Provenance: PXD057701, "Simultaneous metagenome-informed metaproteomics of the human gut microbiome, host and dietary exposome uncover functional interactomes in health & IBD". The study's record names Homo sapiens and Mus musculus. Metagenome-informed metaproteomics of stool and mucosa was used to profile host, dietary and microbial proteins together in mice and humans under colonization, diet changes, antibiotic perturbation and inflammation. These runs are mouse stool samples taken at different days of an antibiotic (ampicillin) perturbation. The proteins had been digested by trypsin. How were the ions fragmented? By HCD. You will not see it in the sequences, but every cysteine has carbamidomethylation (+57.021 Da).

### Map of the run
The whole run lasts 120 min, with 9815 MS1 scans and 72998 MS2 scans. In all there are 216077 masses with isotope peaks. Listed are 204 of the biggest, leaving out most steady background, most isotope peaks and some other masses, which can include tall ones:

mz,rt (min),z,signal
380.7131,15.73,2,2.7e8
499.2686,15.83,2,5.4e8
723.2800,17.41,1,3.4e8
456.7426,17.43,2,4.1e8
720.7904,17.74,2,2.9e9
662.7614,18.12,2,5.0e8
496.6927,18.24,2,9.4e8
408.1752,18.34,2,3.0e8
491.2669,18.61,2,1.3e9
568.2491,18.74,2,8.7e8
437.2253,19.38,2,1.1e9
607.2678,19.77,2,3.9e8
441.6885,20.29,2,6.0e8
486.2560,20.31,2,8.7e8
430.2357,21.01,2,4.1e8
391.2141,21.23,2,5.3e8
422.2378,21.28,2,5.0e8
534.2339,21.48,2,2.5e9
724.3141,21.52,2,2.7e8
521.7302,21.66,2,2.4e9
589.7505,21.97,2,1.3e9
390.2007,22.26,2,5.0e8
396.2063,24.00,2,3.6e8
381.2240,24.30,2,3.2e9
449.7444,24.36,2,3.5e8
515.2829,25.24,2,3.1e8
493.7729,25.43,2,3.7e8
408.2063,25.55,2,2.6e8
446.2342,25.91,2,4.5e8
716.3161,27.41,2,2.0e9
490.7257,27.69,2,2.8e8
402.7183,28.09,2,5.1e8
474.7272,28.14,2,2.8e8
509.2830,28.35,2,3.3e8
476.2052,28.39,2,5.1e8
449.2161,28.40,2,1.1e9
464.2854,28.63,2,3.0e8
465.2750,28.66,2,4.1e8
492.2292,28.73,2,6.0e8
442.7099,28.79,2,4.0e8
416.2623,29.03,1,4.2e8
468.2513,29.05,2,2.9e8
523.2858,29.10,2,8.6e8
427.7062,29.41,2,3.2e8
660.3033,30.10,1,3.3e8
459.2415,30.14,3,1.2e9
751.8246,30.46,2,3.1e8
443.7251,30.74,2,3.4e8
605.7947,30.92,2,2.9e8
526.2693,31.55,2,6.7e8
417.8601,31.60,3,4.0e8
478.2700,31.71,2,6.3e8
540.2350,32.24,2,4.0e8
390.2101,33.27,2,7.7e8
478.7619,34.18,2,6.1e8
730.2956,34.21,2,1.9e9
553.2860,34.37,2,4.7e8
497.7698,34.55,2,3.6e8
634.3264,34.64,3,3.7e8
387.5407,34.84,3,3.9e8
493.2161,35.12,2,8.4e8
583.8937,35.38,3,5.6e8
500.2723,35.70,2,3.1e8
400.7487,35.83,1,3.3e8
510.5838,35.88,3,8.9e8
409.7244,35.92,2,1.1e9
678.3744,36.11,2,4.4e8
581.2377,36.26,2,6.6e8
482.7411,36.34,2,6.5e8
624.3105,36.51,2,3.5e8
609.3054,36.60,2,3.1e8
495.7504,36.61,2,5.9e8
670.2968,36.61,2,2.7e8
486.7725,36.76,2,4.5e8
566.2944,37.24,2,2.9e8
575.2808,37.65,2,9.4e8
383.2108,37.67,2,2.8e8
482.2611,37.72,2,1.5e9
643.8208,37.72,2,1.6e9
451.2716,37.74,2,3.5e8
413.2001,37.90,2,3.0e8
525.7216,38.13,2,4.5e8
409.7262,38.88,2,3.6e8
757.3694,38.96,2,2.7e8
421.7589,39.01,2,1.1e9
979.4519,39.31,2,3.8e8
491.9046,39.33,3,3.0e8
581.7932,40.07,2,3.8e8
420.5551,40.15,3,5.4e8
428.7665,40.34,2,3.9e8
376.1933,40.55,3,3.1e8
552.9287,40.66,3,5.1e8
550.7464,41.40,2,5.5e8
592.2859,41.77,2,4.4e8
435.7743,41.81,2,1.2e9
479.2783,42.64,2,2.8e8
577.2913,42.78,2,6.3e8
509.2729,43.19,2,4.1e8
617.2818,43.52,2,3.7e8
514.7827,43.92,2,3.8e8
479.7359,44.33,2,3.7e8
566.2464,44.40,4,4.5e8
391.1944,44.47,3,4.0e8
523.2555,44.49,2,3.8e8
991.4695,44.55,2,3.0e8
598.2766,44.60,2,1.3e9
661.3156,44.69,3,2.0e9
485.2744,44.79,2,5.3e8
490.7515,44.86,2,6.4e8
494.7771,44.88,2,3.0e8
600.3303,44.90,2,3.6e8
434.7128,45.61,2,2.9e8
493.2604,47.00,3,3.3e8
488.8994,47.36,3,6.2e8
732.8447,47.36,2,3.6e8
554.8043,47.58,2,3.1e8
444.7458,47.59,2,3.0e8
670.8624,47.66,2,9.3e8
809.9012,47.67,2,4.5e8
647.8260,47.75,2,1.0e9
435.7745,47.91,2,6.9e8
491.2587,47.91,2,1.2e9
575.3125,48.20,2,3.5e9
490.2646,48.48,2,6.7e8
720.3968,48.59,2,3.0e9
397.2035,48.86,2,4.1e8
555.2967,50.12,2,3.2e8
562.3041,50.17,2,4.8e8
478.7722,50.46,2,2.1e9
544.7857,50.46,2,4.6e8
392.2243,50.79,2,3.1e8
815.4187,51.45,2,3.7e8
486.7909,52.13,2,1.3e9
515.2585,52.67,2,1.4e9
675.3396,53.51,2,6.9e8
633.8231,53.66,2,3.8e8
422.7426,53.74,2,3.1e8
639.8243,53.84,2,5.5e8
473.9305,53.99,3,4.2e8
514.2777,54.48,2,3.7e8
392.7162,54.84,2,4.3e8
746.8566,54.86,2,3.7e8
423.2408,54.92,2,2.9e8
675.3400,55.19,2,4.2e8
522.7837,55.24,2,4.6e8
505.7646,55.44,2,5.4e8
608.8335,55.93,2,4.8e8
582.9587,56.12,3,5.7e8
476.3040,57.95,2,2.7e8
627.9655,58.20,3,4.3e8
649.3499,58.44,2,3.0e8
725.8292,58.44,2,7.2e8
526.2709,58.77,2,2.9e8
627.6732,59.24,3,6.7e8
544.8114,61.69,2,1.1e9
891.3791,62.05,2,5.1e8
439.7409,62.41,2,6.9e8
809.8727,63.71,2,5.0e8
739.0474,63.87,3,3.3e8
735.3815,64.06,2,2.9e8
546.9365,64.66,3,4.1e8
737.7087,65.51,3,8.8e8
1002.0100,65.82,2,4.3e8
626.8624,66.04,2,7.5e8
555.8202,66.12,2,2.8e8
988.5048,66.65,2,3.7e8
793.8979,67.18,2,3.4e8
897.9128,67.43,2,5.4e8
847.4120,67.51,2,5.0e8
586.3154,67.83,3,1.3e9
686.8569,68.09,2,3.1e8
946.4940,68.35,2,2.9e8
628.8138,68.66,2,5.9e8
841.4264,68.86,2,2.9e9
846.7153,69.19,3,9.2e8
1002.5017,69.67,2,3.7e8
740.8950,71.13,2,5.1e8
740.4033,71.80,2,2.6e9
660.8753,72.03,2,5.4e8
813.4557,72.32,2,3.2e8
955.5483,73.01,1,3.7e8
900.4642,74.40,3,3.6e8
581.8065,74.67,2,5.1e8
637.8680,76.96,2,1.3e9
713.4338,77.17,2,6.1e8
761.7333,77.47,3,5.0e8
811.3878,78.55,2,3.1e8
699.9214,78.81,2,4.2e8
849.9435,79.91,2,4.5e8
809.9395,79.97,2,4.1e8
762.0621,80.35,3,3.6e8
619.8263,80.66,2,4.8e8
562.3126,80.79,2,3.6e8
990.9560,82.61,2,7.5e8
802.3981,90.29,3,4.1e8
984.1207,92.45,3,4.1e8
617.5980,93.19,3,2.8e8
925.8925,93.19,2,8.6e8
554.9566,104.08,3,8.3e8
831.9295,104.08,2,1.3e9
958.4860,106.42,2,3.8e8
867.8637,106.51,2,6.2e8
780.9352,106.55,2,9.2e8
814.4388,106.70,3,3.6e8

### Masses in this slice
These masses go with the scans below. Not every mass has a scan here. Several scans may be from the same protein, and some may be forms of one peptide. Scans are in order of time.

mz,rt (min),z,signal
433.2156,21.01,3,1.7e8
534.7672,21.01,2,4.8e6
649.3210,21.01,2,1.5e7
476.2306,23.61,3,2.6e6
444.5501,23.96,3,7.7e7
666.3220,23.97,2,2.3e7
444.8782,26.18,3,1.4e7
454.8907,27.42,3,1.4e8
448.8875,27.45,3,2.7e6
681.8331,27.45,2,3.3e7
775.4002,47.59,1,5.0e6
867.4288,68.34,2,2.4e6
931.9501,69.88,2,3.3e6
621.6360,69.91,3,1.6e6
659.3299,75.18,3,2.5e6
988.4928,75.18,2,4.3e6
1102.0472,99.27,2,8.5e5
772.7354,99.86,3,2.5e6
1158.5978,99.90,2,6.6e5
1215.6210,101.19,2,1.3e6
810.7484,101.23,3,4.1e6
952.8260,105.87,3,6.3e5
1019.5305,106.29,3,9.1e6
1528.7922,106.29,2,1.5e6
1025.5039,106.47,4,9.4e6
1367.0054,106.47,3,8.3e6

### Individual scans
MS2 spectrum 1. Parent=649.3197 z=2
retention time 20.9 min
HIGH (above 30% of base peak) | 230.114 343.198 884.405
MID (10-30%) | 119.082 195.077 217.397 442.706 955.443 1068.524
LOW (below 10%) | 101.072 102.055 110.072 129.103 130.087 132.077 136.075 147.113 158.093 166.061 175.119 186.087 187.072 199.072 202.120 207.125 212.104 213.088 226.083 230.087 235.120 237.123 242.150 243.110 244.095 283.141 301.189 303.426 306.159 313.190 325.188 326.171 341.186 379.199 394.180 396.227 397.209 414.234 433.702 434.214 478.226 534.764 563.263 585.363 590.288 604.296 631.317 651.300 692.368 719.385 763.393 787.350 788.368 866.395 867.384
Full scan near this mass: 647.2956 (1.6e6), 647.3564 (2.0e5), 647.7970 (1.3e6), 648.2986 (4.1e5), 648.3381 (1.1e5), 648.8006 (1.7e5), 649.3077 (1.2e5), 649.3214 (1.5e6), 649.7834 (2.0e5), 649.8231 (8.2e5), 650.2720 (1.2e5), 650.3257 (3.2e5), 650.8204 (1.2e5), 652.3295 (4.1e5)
Possible identities:
  TQLAPHSEQMR	99%
Fragment ions:
b(2)	230.114
y(7)	884.405
b(3)	343.198
y(8)	955.443
y(9)	1068.524
y(7)²⁺	442.706
y(6)²⁺	394.180
y(1)	175.119
y(6)	787.350
b(4)	414.234
PH internal	235.120
b(2)-H2O	212.104
y(7)-NH3	867.384
b(6)-NH3	631.317
y(3)	434.214
a(2)	202.120
y(8)²⁺	478.226
b(3)-H2O	325.188
y(9)²⁺	534.764
imm(Q)	101.072
PH-CO internal	207.125
b(4)-H2O	396.227
y(10)-NH3²⁺	590.288
imm(H)	110.072
y(7)-H2O²⁺	433.702
y(1)-NH3	158.093
b(2)-NH3	213.088
y(2)	306.159
b(4)-NH3	397.209
imm(E)	102.055
b(3)-NH3	326.171
y(4)	563.263
y(7)-H2O	866.395
QLA internal	313.190
QL internal	242.150

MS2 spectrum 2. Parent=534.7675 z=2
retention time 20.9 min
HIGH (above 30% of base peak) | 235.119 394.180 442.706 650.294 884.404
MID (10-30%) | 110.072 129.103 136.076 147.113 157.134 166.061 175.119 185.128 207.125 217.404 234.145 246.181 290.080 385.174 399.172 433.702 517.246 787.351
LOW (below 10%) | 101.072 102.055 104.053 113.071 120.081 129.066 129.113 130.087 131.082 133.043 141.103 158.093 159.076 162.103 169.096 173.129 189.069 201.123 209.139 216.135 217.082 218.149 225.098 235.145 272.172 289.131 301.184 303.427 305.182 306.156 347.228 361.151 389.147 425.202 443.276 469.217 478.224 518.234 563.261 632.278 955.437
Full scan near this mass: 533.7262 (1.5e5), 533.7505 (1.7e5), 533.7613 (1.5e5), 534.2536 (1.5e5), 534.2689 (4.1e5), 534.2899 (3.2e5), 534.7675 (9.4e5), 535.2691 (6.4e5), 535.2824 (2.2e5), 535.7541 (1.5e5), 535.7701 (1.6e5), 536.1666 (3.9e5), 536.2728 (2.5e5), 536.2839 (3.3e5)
Against scan 1, this peptide measures about 229.10 Da lighter. The two peak together, so the shorter may have broken off the longer in the ion source. Shared peaks include scan 1's y(2), y(4), y(6), y(6)²⁺, y(7), y(7)²⁺, y(8) and y(8)²⁺. Moved by the same mass: scan 1's b(4) to 185.128 (b(2) here).
Possible identities:
  LAPHSEQMR	99%
Fragment ions:
y(7)²⁺	442.706
y(5)	650.294
y(6)²⁺	394.180
PH internal	235.119
y(7)	884.404
y(1)	175.119
y(6)	787.351
y(7)-H2O²⁺	433.702
a(2)	157.134
imm(H)	110.072
y(6)-H2O²⁺	385.174
PH-CO internal	207.125
b(2)	185.128
y(8)²⁺	478.224
y(4)	563.261
y(5)-H2O	632.278
y(1)-NH3	158.093
EQM internal	389.147
imm(M)	104.053
y(8)-H2O²⁺	469.217
AP internal	169.096
SE internal	217.082
y(8)	955.437
imm(Q)	101.072
imm(E)	102.055
AP-CO internal	141.103
y(2)	306.156
HS internal	225.098
y(2)-NH3	289.131
imm(R)	129.113

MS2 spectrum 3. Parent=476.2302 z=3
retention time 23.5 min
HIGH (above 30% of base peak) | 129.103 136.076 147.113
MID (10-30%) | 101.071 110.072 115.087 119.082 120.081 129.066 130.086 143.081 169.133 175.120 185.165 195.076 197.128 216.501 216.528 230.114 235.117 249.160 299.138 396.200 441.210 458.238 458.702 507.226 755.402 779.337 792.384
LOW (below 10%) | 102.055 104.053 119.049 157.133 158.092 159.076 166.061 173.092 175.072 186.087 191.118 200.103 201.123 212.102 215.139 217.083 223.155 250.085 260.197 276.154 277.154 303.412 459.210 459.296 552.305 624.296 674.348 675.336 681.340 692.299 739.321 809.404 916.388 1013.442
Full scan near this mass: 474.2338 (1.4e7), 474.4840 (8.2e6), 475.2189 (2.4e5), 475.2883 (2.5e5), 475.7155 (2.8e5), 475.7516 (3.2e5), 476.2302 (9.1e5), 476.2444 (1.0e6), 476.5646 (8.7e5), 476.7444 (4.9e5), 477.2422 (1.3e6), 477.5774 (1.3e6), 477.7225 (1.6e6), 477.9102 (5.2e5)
Relative to scan 1, the neutral mass is about 129.04 Da heavier. Shared peaks include that scan's b(2). Moved by the same mass, divided by the ion's charge: scan 1's y(4) to 692.299 (y(5) here), y(6) to 916.388 (y(7) here), y(6)²⁺ to 458.702 (y(7)²⁺ here), y(7) to 1013.442 (y(8) here), y(7)²⁺ to 507.226 (y(8)²⁺ here).
Possible identities:
  TQLAPHSEQMRE	85%
  another sequence or form	15%
Fragment ions:
y(8)²⁺	507.226
y(6)	779.337
b(2)	230.114
y(7)²⁺	458.702
imm(H)	110.072
imm(Q)	101.071
imm(M)	104.053
imm(E)	102.055
y(8)	1013.442
y(7)	916.388
b(2)-H2O	212.102
y(5)	692.299

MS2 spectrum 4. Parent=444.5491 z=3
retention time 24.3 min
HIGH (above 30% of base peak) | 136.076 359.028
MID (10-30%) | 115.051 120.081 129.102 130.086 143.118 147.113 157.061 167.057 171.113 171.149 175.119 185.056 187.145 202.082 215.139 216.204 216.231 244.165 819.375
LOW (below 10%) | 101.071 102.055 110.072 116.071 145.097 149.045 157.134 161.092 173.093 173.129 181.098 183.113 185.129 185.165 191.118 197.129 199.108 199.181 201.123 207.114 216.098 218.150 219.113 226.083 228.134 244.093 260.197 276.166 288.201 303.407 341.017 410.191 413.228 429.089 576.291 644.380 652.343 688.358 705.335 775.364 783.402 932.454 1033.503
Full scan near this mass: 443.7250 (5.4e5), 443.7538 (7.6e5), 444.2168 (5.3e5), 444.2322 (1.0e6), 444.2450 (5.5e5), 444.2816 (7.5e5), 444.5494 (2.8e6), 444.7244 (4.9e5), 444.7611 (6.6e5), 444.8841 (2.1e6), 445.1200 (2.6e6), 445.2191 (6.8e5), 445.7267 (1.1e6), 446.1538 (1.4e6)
Possible identities:
  SNPTLNEYHTR	99%
Fragment ions:
imm(Y)	136.076
y(1)	175.119
b(2)	202.082
y(6)	819.375
b(2)-NH3	185.056
y(7)	932.454
y(4)	576.291
y(3)	413.228
y(3)²⁺	207.114
y(2)	276.166
imm(H)	110.072
imm(E)	102.055
y(8)	1033.503
y(5)	705.335
y(6)²⁺	410.191

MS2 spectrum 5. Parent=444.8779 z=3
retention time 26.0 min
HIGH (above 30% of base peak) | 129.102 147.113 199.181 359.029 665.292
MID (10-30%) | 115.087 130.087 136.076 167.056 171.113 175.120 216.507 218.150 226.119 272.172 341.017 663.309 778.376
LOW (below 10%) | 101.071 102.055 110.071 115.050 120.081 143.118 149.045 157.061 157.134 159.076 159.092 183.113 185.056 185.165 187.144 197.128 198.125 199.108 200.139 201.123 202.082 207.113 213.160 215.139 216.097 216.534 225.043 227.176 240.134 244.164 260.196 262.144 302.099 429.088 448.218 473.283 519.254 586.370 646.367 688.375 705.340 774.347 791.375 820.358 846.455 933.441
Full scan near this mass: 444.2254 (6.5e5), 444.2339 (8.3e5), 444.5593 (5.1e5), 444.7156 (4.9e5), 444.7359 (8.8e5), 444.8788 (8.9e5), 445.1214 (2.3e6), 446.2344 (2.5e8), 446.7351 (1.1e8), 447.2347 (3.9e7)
Against scan 4, this peptide measures about 0.99 Da heavier. Shared peaks include that scan's b(2), y(1), y(3)²⁺ and y(5). Shifted by that mass: scan 4's y(6) to 820.358, y(7) to 933.441.
Possible identities:
  SNPTLN(+0.98)EYHTR	65%
  another sequence or form	35%
Fragment ions:
imm(Y)	136.076
y(1)	175.120
imm(E)	102.055
b(2)	202.082
b(2)-NH3	185.056
y(6)	820.358
y(3)²⁺	207.113
y(5)	705.340
imm(H)	110.071
y(7)	933.441

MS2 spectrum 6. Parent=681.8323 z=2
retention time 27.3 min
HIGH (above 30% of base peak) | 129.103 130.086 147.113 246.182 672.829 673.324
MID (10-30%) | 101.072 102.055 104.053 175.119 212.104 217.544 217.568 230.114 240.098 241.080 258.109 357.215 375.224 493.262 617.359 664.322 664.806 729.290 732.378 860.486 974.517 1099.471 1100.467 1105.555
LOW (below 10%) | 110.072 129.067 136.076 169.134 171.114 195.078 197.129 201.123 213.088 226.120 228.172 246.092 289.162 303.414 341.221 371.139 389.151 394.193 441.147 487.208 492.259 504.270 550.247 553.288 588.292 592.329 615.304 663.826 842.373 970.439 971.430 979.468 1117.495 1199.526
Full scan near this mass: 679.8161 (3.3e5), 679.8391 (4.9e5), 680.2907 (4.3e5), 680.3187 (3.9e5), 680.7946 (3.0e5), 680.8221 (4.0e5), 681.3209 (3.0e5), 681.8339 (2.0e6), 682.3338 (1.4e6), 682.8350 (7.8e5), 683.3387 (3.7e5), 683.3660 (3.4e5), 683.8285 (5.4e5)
Possible identities:
  QEMNKDLEEVK	99%
Fragment ions:
precursor-NH3²⁺	673.324
y(1)	147.113
y(2)	246.182
precursor-H2O²⁺	672.829
y(1)-H2O	129.103
y(1)-NH3	130.086
a(2)	230.114
b(2)	258.109
y(9)	1105.555
y(6)	732.378
imm(M)	104.053
y(8)	974.517
y(5)	617.359
b(2)-H2O	240.098
y(3)-H2O	357.215
y(7)	860.486
imm(E)	102.055
b(6)-NH3	729.290
a(1)	101.072
y(3)	375.224
b(2)-NH3	241.080
b(9)-NH3	1100.467
b(9)-H2O	1099.471
y(4)	504.270
y(9)²⁺	553.288
MN internal	246.092
y(2)-H2O	228.172
b(3)	389.151
b(8)-H2O	970.439
b(8)-NH3	971.430
b(9)-H2O²⁺	550.247
b(10)-NH3	1199.526
b(3)-H2O	371.139
b(7)-NH3	842.373
b(9)	1117.495

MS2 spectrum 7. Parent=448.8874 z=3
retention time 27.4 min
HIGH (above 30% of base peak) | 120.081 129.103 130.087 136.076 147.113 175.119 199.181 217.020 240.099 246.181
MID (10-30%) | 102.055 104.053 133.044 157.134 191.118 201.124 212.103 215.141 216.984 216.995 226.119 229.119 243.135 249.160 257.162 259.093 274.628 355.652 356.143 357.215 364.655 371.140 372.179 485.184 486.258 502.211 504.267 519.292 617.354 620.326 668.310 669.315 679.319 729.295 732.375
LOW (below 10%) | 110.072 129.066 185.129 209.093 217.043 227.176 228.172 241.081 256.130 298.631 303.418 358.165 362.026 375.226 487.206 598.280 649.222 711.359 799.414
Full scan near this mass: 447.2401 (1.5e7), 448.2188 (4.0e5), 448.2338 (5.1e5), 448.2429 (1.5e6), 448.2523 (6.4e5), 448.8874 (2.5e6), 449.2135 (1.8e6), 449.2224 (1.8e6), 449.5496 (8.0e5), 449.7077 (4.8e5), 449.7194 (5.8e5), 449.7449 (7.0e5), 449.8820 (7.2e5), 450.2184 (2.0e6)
Possible identities:
  QE(-18.01)MNKDLEEVK	25%
  QEMNKD(-18.01)LEEVK	25%
  another sequence or form	50%
Fragment ions under the best match:
y(1)-H2O	129.103
y(1)	147.113
y(2)	246.181
y(1)-NH3	130.087
b(2)	240.099
a(2)	212.103
b(6)²⁺	364.655
y(5)	617.354
imm(M)	104.053
y(6)	732.375
y(4)	504.267
imm(E)	102.055
b(4)	485.184
b(3)	371.140
b(6)-H2O²⁺	355.652
y(3)-H2O	357.215
y(4)-H2O	486.258
LEE internal	372.179
b(6)-NH3²⁺	356.143
y(3)	375.226
y(2)-H2O	228.172
DLEE internal	487.206
b(5)-NH3²⁺	298.631

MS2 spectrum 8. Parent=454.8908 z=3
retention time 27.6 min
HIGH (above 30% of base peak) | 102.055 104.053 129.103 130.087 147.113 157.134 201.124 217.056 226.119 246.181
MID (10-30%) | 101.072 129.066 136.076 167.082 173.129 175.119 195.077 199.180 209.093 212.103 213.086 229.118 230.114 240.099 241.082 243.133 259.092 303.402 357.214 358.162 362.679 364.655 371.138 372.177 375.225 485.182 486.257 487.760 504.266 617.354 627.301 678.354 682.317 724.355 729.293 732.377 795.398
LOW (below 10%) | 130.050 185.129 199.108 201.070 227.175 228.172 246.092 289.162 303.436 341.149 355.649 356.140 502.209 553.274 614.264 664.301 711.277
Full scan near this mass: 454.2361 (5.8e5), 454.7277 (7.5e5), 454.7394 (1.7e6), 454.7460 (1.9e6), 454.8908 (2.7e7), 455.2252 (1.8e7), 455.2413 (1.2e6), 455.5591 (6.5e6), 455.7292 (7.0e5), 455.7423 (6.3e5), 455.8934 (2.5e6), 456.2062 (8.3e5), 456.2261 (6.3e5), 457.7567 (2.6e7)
Same neutral mass as scan 6, at another charge and at about the same time. Shared peaks include scan 6's y(1), y(2), y(3), y(4), y(5) and y(6).
Possible identities:
  QEMNKDLEEVK	99%
Fragment ions:
y(1)-H2O	129.103
y(1)	147.113
y(2)	246.181
imm(M)	104.053
y(1)-NH3	130.087
imm(E)	102.055
DL-CO internal	201.124
y(4)	504.266
b(2)-NH3	241.082
y(6)	732.377
y(5)	617.354
b(2)-H2O	240.099
y(4)-H2O	486.257
y(3)-H2O	357.214
DL internal	229.118
a(2)	230.114
b(6)-NH3	729.293
a(1)	101.072
b(3)-H2O	371.138
EE internal	259.092
LE internal	243.133
LEE internal	372.177
y(3)	375.225
b(4)-H2O	485.182
y(8)²⁺	487.760
b(6)-H2O²⁺	364.655
DLE internal	358.162
y(2)-H2O	228.172
b(5)-NH3	614.264
MN internal	246.092

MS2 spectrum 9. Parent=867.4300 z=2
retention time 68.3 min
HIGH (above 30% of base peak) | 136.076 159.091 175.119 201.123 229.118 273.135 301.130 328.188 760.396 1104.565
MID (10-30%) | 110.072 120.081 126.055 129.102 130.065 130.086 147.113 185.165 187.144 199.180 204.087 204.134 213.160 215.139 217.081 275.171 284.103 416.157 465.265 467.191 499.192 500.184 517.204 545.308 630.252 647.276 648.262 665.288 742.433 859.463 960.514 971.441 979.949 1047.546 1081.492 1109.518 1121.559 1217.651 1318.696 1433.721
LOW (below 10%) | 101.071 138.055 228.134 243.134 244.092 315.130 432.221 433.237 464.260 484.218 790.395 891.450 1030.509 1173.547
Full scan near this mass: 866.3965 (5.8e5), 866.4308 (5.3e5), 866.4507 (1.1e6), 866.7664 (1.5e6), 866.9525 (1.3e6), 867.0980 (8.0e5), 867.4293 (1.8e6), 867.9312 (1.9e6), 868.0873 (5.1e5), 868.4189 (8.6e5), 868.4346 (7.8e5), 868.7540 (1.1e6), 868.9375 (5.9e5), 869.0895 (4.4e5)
Possible identities:
  NWDTLGSTVSQLQER	99%
Fragment ions:
y(10)	1104.565
a(2)	273.135
b(2)	301.130
y(1)	175.119
y(6)	760.396
TV internal	201.123
imm(W)	159.091
y(8)	960.514
y(13)	1433.721
y(9)	1047.546
b(4)-H2O	499.192
y(11)	1217.651
y(12)	1318.696
b(2)-NH3	284.103
b(4)	517.204
y(7)	859.463
b(3)	416.157
y(4)	545.308
DT internal	217.081
TL internal	215.139
b(4)-NH3	500.184
TL-CO internal	187.144
imm(Q)	101.071
y(9)-NH3	1030.509
y(3)	432.221

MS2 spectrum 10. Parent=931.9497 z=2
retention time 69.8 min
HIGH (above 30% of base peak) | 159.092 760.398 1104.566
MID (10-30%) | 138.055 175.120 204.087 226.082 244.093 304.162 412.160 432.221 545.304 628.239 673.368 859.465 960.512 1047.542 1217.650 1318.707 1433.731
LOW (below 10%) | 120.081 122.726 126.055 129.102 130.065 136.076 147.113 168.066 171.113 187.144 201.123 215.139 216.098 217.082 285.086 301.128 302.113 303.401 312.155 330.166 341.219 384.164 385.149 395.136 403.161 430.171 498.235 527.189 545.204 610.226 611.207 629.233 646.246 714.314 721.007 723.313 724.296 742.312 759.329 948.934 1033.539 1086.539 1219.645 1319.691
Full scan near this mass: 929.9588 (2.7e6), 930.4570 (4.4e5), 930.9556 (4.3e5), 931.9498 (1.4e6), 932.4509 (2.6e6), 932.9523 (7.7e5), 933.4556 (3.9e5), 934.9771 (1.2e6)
Compared with scan 9, this peptide measures about 129.04 Da heavier. Recurring here: that scan's y(6), y(7), y(8), y(9), y(10), y(11), y(12) and y(13). Moved by the same mass: that scan's b(2) to 430.171 (b(3) here), b(3) to 545.204 (b(4) here), b(4) to 646.246 (b(5) here).
Possible identities:
  ENWDTLGSTVSQLQER	99%
Fragment ions:
y(10)	1104.566
imm(W)	159.092
y(6)	760.398
b(2)	244.093
y(11)	1217.650
y(8)	960.512
y(9)	1047.542
y(1)	175.120
b(5)-H2O	628.239
y(7)	859.465
y(13)	1433.731
y(3)	432.221
y(12)	1318.707
y(4)	545.304
b(2)-H2O	226.082
y(2)	304.162
b(3)-H2O	412.160
y(5)	673.368
WDT-H2O internal	385.149
WD internal	302.113
TL-CO internal	187.144
DT internal	217.082
WDT internal	403.161
b(4)-H2O	527.189
b(5)	646.246
NW internal	301.128
TL internal	215.139
a(2)	216.098
b(6)-NH3	742.312
b(4)	545.204
b(3)	430.171
DTL-H2O internal	312.155
LG internal	171.113
b(6)	759.329
DTL internal	330.166
TV internal	201.123

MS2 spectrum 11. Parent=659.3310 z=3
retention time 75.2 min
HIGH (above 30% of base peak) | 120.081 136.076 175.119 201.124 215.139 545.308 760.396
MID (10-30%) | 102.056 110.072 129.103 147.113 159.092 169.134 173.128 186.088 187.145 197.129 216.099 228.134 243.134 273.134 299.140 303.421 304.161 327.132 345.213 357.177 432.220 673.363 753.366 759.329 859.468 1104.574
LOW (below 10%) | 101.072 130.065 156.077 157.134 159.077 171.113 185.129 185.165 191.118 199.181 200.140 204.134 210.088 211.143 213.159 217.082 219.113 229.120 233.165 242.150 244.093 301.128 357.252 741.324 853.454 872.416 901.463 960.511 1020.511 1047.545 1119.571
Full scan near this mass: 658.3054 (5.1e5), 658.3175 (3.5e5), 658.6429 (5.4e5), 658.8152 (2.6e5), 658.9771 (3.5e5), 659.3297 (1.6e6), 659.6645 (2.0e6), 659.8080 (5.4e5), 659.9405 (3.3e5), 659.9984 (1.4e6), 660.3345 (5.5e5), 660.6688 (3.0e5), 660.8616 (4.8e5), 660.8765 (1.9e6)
Compared with scan 10, the neutral mass is about 113.09 Da heavier. Shared peaks include scan 10's y(3), y(4), y(5), y(6), y(7), y(8), y(9) and y(10). Shifted by that mass: scan 10's b(2) to 357.177 (b(3) here), b(5) to 759.329 (b(6) here), b(6) to 872.416 (b(7) here).
Possible identities:
  LENWDTLGSTVSQLQER	99%
Fragment ions:
y(6)	760.396
y(1)	175.119
y(4)	545.308
a(2)	215.139
TV internal	201.124
TV-CO internal	173.128
b(2)	243.134
y(7)	859.468
y(3)	432.220
y(5)	673.363
imm(W)	159.092
y(10)	1104.574
y(2)	304.161
b(3)	357.177
b(6)	759.329
NW-CO internal	273.134
SQ internal	216.099
imm(E)	102.056
LG internal	171.113
imm(Q)	101.072
NW internal	301.128
QL internal	242.150
y(8)	960.511
DT internal	217.082
EN internal	244.093
b(6)-H2O	741.324
b(7)	872.416
y(9)	1047.545

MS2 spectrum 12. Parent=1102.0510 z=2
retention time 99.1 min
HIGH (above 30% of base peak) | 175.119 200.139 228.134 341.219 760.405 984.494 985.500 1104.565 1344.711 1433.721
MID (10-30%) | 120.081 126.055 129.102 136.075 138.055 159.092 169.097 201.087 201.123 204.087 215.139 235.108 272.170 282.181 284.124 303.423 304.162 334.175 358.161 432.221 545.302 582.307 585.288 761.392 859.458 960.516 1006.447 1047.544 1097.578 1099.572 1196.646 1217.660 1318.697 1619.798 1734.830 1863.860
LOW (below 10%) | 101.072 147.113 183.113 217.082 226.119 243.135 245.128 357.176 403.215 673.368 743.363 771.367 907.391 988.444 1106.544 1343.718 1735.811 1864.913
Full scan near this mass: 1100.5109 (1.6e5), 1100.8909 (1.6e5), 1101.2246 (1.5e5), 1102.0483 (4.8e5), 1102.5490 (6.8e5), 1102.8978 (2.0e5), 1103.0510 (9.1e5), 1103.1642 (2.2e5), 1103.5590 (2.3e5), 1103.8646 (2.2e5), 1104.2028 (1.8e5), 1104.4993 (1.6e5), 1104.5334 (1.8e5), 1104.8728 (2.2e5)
Against scan 11, the neutral mass is about 227.12 Da heavier. The peaks in common include that scan's y(3), y(4), y(5), y(6), y(7), y(8), y(9) and y(10).
Possible identities:
  NLLENWDTLGSTVSQLQER	99%
Fragment ions:
y(10)	1104.565
b(2)	228.134
a(2)	200.139
b(3)	341.219
y(6)	760.405
y(13)	1433.721
y(1)	175.119
y(11)	1217.660
y(12)	1318.697
y(9)	1047.544
y(8)	960.516
y(3)	432.221
y(4)	545.302
TV internal	201.123
y(14)	1619.798
y(2)	304.162
y(7)	859.458
imm(W)	159.092
TL internal	215.139
LE internal	243.135
DT internal	217.082
y(5)	673.368
LEN internal	357.176
imm(Q)	101.072
TV-H2O internal	183.113
y(6)-NH3	743.363

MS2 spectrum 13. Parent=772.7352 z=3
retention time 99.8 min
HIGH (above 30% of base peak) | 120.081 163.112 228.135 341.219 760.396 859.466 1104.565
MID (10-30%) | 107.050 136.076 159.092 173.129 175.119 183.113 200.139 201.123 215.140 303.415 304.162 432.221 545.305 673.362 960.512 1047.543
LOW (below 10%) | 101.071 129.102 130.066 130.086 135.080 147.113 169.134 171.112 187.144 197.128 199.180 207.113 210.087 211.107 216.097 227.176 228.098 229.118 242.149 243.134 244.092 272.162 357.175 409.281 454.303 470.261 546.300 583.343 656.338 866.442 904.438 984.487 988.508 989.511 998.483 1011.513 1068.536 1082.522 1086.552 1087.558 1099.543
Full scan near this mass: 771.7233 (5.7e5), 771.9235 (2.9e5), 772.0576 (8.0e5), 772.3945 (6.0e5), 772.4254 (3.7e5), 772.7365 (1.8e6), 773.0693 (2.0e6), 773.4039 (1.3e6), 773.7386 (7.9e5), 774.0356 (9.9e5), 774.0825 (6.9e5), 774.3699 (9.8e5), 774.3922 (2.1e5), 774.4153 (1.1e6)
Relative to scan 12, this peptide measures about 113.10 Da heavier. The peaks in common include that scan's y(3), y(4), y(5), y(6), y(7), y(8), y(9) and y(10).
Possible identities:
  LNLLENWDTLGSTVSQLQER	99%
Fragment ions:
y(6)	760.396
b(2)	228.135
b(3)	341.219
y(10)	1104.565
y(7)	859.466
y(4)	545.305
y(1)	175.119
y(3)	432.221
y(8)	960.512
y(5)	673.362
TV-CO internal	173.129
imm(W)	159.092
TV internal	201.123
y(9)	1047.543
TV-H2O internal	183.113
y(2)	304.162
a(2)	200.139
TL internal	215.140
b(5)	583.343
NLLE internal	470.261
b(2)-NH3	211.107
TL-CO internal	187.144
SQ internal	216.097
b(9)-NH3	1082.522
LL-CO internal	199.180
b(9)	1099.543
b(7)-NH3	866.442
LEN internal	357.175
TL-H2O internal	197.128
LE internal	243.134
b(4)	454.303
y(5)-NH3	656.338
TLG internal	272.162
LL internal	227.176
imm(Q)	101.071
LG internal	171.112
QL internal	242.149
EN internal	244.092
y(10)-H2O M+1	1087.558
y(10)-H2O	1086.552

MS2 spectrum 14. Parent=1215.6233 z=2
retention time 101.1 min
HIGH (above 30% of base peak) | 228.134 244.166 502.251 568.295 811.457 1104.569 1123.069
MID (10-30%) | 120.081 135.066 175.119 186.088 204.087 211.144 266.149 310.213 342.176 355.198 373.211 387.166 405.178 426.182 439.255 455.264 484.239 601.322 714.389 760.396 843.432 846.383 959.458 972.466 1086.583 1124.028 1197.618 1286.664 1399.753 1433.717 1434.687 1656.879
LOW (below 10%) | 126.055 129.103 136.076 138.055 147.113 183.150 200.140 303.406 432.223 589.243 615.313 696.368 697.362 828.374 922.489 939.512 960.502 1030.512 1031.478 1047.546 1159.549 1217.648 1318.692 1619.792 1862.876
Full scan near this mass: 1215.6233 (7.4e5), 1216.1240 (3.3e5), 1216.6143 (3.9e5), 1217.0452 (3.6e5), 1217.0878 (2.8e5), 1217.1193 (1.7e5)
Relative to scan 13, this peptide measures about 114.05 Da heavier. Shared peaks include scan 13's y(1), y(3), y(6), y(8), y(9) and y(10). Shifted by that mass: that scan's b(2) to 342.176 (b(3) here), b(3) to 455.264 (b(4) here).
Possible identities:
  NLNLLENWDTLGSTVSQLQER	99%
Fragment ions:
y(10)	1104.569
b(2)	228.134
b(3)	342.176
y(6)	760.396
b(4)	455.264
y(13)	1433.717
y(1)	175.119
y(11)	1217.648
y(12)	1318.692
y(14)	1619.792
y(9)-NH3	1030.512
a(2)	200.140
y(9)	1047.546
y(16)	1862.876
y(3)	432.223
y(8)	960.502

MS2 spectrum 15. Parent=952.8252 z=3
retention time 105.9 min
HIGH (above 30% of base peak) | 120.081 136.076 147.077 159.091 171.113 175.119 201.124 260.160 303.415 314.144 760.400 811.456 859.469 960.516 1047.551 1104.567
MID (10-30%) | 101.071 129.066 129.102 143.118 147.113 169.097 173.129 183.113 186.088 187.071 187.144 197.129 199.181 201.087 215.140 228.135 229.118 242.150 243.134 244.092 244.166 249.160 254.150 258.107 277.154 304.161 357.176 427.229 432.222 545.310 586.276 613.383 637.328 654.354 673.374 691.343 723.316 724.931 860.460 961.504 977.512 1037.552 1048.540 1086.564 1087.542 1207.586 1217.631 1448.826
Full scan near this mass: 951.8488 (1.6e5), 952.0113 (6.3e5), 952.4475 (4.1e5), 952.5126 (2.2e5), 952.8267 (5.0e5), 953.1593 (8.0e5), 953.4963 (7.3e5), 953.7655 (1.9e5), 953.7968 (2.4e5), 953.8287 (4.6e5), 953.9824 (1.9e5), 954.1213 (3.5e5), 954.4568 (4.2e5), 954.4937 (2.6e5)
Against scan 14, the neutral mass is about 426.22 Da heavier. Recurring here: scan 14's y(1), y(3), y(6), y(8), y(9), y(10) and y(11). Moved by the same mass: scan 14's b(2) to 654.354 (b(6) here).
Possible identities:
  GQQLNLNLLENWDTLGSTVSQLQER	99%
Fragment ions:
y(10)	1104.567
y(6)	760.400
y(1)	175.119
imm(W)	159.091
y(9)	1047.551
y(8)	960.516
y(7)	859.469
b(3)	314.144
TV internal	201.124
LG internal	171.113
y(5)	673.374
imm(Q)	101.071
LN internal	228.135
TL internal	215.140
QL internal	242.150
y(3)	432.222
b(2)	186.088
TV-CO internal	173.129
y(4)	545.310
y(10)-H2O	1086.564
y(11)	1217.631
b(6)-NH3	637.328
QE internal	258.107
LG-CO internal	143.118
TL-CO internal	187.144
LEN internal	357.176
y(2)	304.161
EN internal	244.092
y(10)-NH3	1087.542
b(4)	427.229
b(6)	654.354
TL-H2O internal	197.129
LE internal	243.134
TV-H2O internal	183.113

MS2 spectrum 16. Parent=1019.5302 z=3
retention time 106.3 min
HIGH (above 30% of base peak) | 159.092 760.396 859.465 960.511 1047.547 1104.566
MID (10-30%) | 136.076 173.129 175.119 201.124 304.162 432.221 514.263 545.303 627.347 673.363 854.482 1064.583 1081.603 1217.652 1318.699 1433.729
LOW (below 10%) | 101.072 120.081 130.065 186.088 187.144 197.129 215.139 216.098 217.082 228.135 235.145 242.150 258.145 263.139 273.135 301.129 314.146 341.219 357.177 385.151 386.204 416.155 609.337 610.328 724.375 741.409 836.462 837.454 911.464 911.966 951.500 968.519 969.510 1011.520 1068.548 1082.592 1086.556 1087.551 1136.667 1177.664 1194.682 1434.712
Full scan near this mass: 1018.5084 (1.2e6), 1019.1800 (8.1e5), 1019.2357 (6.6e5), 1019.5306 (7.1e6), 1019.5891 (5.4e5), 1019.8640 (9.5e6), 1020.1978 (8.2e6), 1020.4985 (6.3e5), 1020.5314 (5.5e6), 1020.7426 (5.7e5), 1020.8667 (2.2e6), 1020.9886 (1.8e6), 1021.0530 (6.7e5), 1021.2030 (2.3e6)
Compared with scan 15, this peptide measures about 200.12 Da heavier. The peaks in common include that scan's y(4), y(5), y(6), y(7), y(8), y(9), y(10) and y(11). Moved by the same mass: that scan's b(2) to 386.204 (b(4) here), b(3) to 514.263 (b(5) here), b(4) to 627.347 (b(6) here), b(6) to 854.482 (b(8) here).
Possible identities:
  SLGQQLNLNLLENWDTLGSTVSQLQER	99%
Fragment ions:
y(10)	1104.566
y(6)	760.396
y(9)	1047.547
imm(W)	159.092
y(7)	859.465
y(8)	960.511
y(3)	432.221
y(4)	545.303
y(1)	175.119
b(2)	201.124
a(2)	173.129
y(2)	304.162
y(5)	673.363
y(11)	1217.652
b(10)	1081.603
b(8)	854.482
y(12)	1318.699
y(13)	1433.729
b(6)	627.347
b(5)	514.263
b(10)-NH3	1064.583
LN internal	228.135
NW internal	301.129
y(10)-H2O M+1	1087.551
y(10)-H2O	1086.556
b(8)-NH3	837.454
b(9)	968.519
b(4)	386.204
GQQ internal	314.146
GQ internal	186.088
NW-CO internal	273.135
TL-CO internal	187.144
SQ internal	216.098
TL internal	215.139
NWD internal	416.155
b(11)	1194.682
b(11)-NH3	1177.664
imm(Q)	101.072
b(9)-NH3	951.500
DT internal	217.082
QL internal	242.150
TL-H2O internal	197.129
b(8)-H2O	836.462
LEN internal	357.177
LNL internal	341.219
b(3)	258.145

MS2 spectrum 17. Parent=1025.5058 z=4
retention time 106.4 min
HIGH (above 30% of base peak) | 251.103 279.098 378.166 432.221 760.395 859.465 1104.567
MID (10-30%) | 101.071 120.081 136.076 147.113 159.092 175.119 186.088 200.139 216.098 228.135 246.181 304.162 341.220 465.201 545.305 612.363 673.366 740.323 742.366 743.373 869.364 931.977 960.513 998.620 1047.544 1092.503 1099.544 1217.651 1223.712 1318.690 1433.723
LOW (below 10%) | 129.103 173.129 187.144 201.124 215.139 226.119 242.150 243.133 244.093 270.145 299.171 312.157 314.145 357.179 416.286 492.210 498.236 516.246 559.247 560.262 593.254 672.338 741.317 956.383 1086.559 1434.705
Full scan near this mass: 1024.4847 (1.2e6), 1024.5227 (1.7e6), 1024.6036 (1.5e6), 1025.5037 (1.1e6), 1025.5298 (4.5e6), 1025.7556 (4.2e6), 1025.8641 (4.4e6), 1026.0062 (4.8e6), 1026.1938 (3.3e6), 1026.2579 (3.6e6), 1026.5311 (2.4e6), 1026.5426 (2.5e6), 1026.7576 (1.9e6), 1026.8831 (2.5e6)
Against scan 16, the neutral mass is about 1042.43 Da heavier. The peaks in common include that scan's y(6), y(7), y(8), y(9), y(10), y(11), y(12) and y(13).
Possible identities:
  DYVSQFESSSLGQQLNLNLLENWDTLGSTVSQLQER	99%
Fragment ions:
y(6)	760.395
y(10)	1104.567
b(2)	279.098
a(2)	251.103
y(7)	859.465
b(3)	378.166
y(3)	432.221
y(4)	545.305
y(9)	1047.544
imm(W)	159.092
y(8)	960.513
y(1)	175.119
LN internal	228.135
y(2)	304.162
y(5)	673.366
SQ internal	216.098
imm(F)	120.081
imm(Y)	136.076
b(6)	740.323
LNL internal	341.220
y(6)-NH3	743.373
imm(Q)	101.071
b(7)	869.364
y(13)	1433.723
GQ internal	186.088
LN-CO internal	200.139
y(11)	1217.651
b(4)	465.201
y(12)	1318.690
TL internal	215.139
EN internal	244.093
y(10)-H2O	1086.559
LGQ internal	299.171
b(5)	593.254
SL internal	201.124
LE internal	243.133
GQQ internal	314.145
SL-CO internal	173.129
LEN internal	357.179
TL-CO internal	187.144
SQFE internal	492.210
WDTL internal	516.246
QL internal	242.150

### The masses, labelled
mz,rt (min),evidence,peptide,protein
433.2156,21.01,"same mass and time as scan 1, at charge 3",TQLAPHSEQMR,Apoa1
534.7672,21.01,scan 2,LAPHSEQMR,Apoa1
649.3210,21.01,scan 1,TQLAPHSEQMR,Apoa1
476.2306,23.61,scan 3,TQLAPHSEQMRE,Apoa1
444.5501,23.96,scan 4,SNPTLNEYHTR,Apoa1
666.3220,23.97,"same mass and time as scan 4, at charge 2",SNPTLNEYHTR,Apoa1
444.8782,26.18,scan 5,SNPTLN(+0.98)EYHTR (uncertain),"Apoa1, if the peptide is right"
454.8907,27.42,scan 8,QEMNKDLEEVK,Apoa1
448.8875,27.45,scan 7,QE(-18.01)MNKDLEEVK (only a guess),"Apoa1, if the peptide is right"
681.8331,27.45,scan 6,QEMNKDLEEVK,Apoa1
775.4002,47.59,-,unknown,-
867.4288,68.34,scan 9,NWDTLGSTVSQLQER,Apoa1
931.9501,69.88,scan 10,ENWDTLGSTVSQLQER,Apoa1
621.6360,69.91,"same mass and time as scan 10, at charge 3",ENWDTLGSTVSQLQER,Apoa1
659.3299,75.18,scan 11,LENWDTLGSTVSQLQER,Apoa1
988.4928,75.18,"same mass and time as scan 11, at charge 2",LENWDTLGSTVSQLQER,Apoa1
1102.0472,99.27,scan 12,NLLENWDTLGSTVSQLQER,Apoa1
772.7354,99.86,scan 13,LNLLENWDTLGSTVSQLQER,Apoa1
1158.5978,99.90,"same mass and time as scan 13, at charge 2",LNLLENWDTLGSTVSQLQER,Apoa1
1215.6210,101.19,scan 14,NLNLLENWDTLGSTVSQLQER,Apoa1
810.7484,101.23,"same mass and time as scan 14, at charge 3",NLNLLENWDTLGSTVSQLQER,Apoa1
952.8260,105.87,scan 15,GQQLNLNLLENWDTLGSTVSQLQER,Apoa1
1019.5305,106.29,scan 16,SLGQQLNLNLLENWDTLGSTVSQLQER,Apoa1
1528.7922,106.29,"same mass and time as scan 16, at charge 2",SLGQQLNLNLLENWDTLGSTVSQLQER,Apoa1
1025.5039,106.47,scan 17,DYVSQFESSSLGQQLNLNLLENWDTLGSTVSQLQER,Apoa1
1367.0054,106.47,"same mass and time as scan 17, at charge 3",DYVSQFESSSLGQQLNLNLLENWDTLGSTVSQLQER,Apoa1

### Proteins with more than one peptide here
- Scans 1, 2, 3, 4, 6, 8, 9, 10, 11, 12, 13, 14, 15, 16 and 17: 14 peptides of Apolipoprotein A-I (Apoa1, Q00623, Mus musculus). These scans cover residues 51-86, 107-117, 184-195 and 206-216 of its 264 residues. Scans 5 and 7 may belong here too.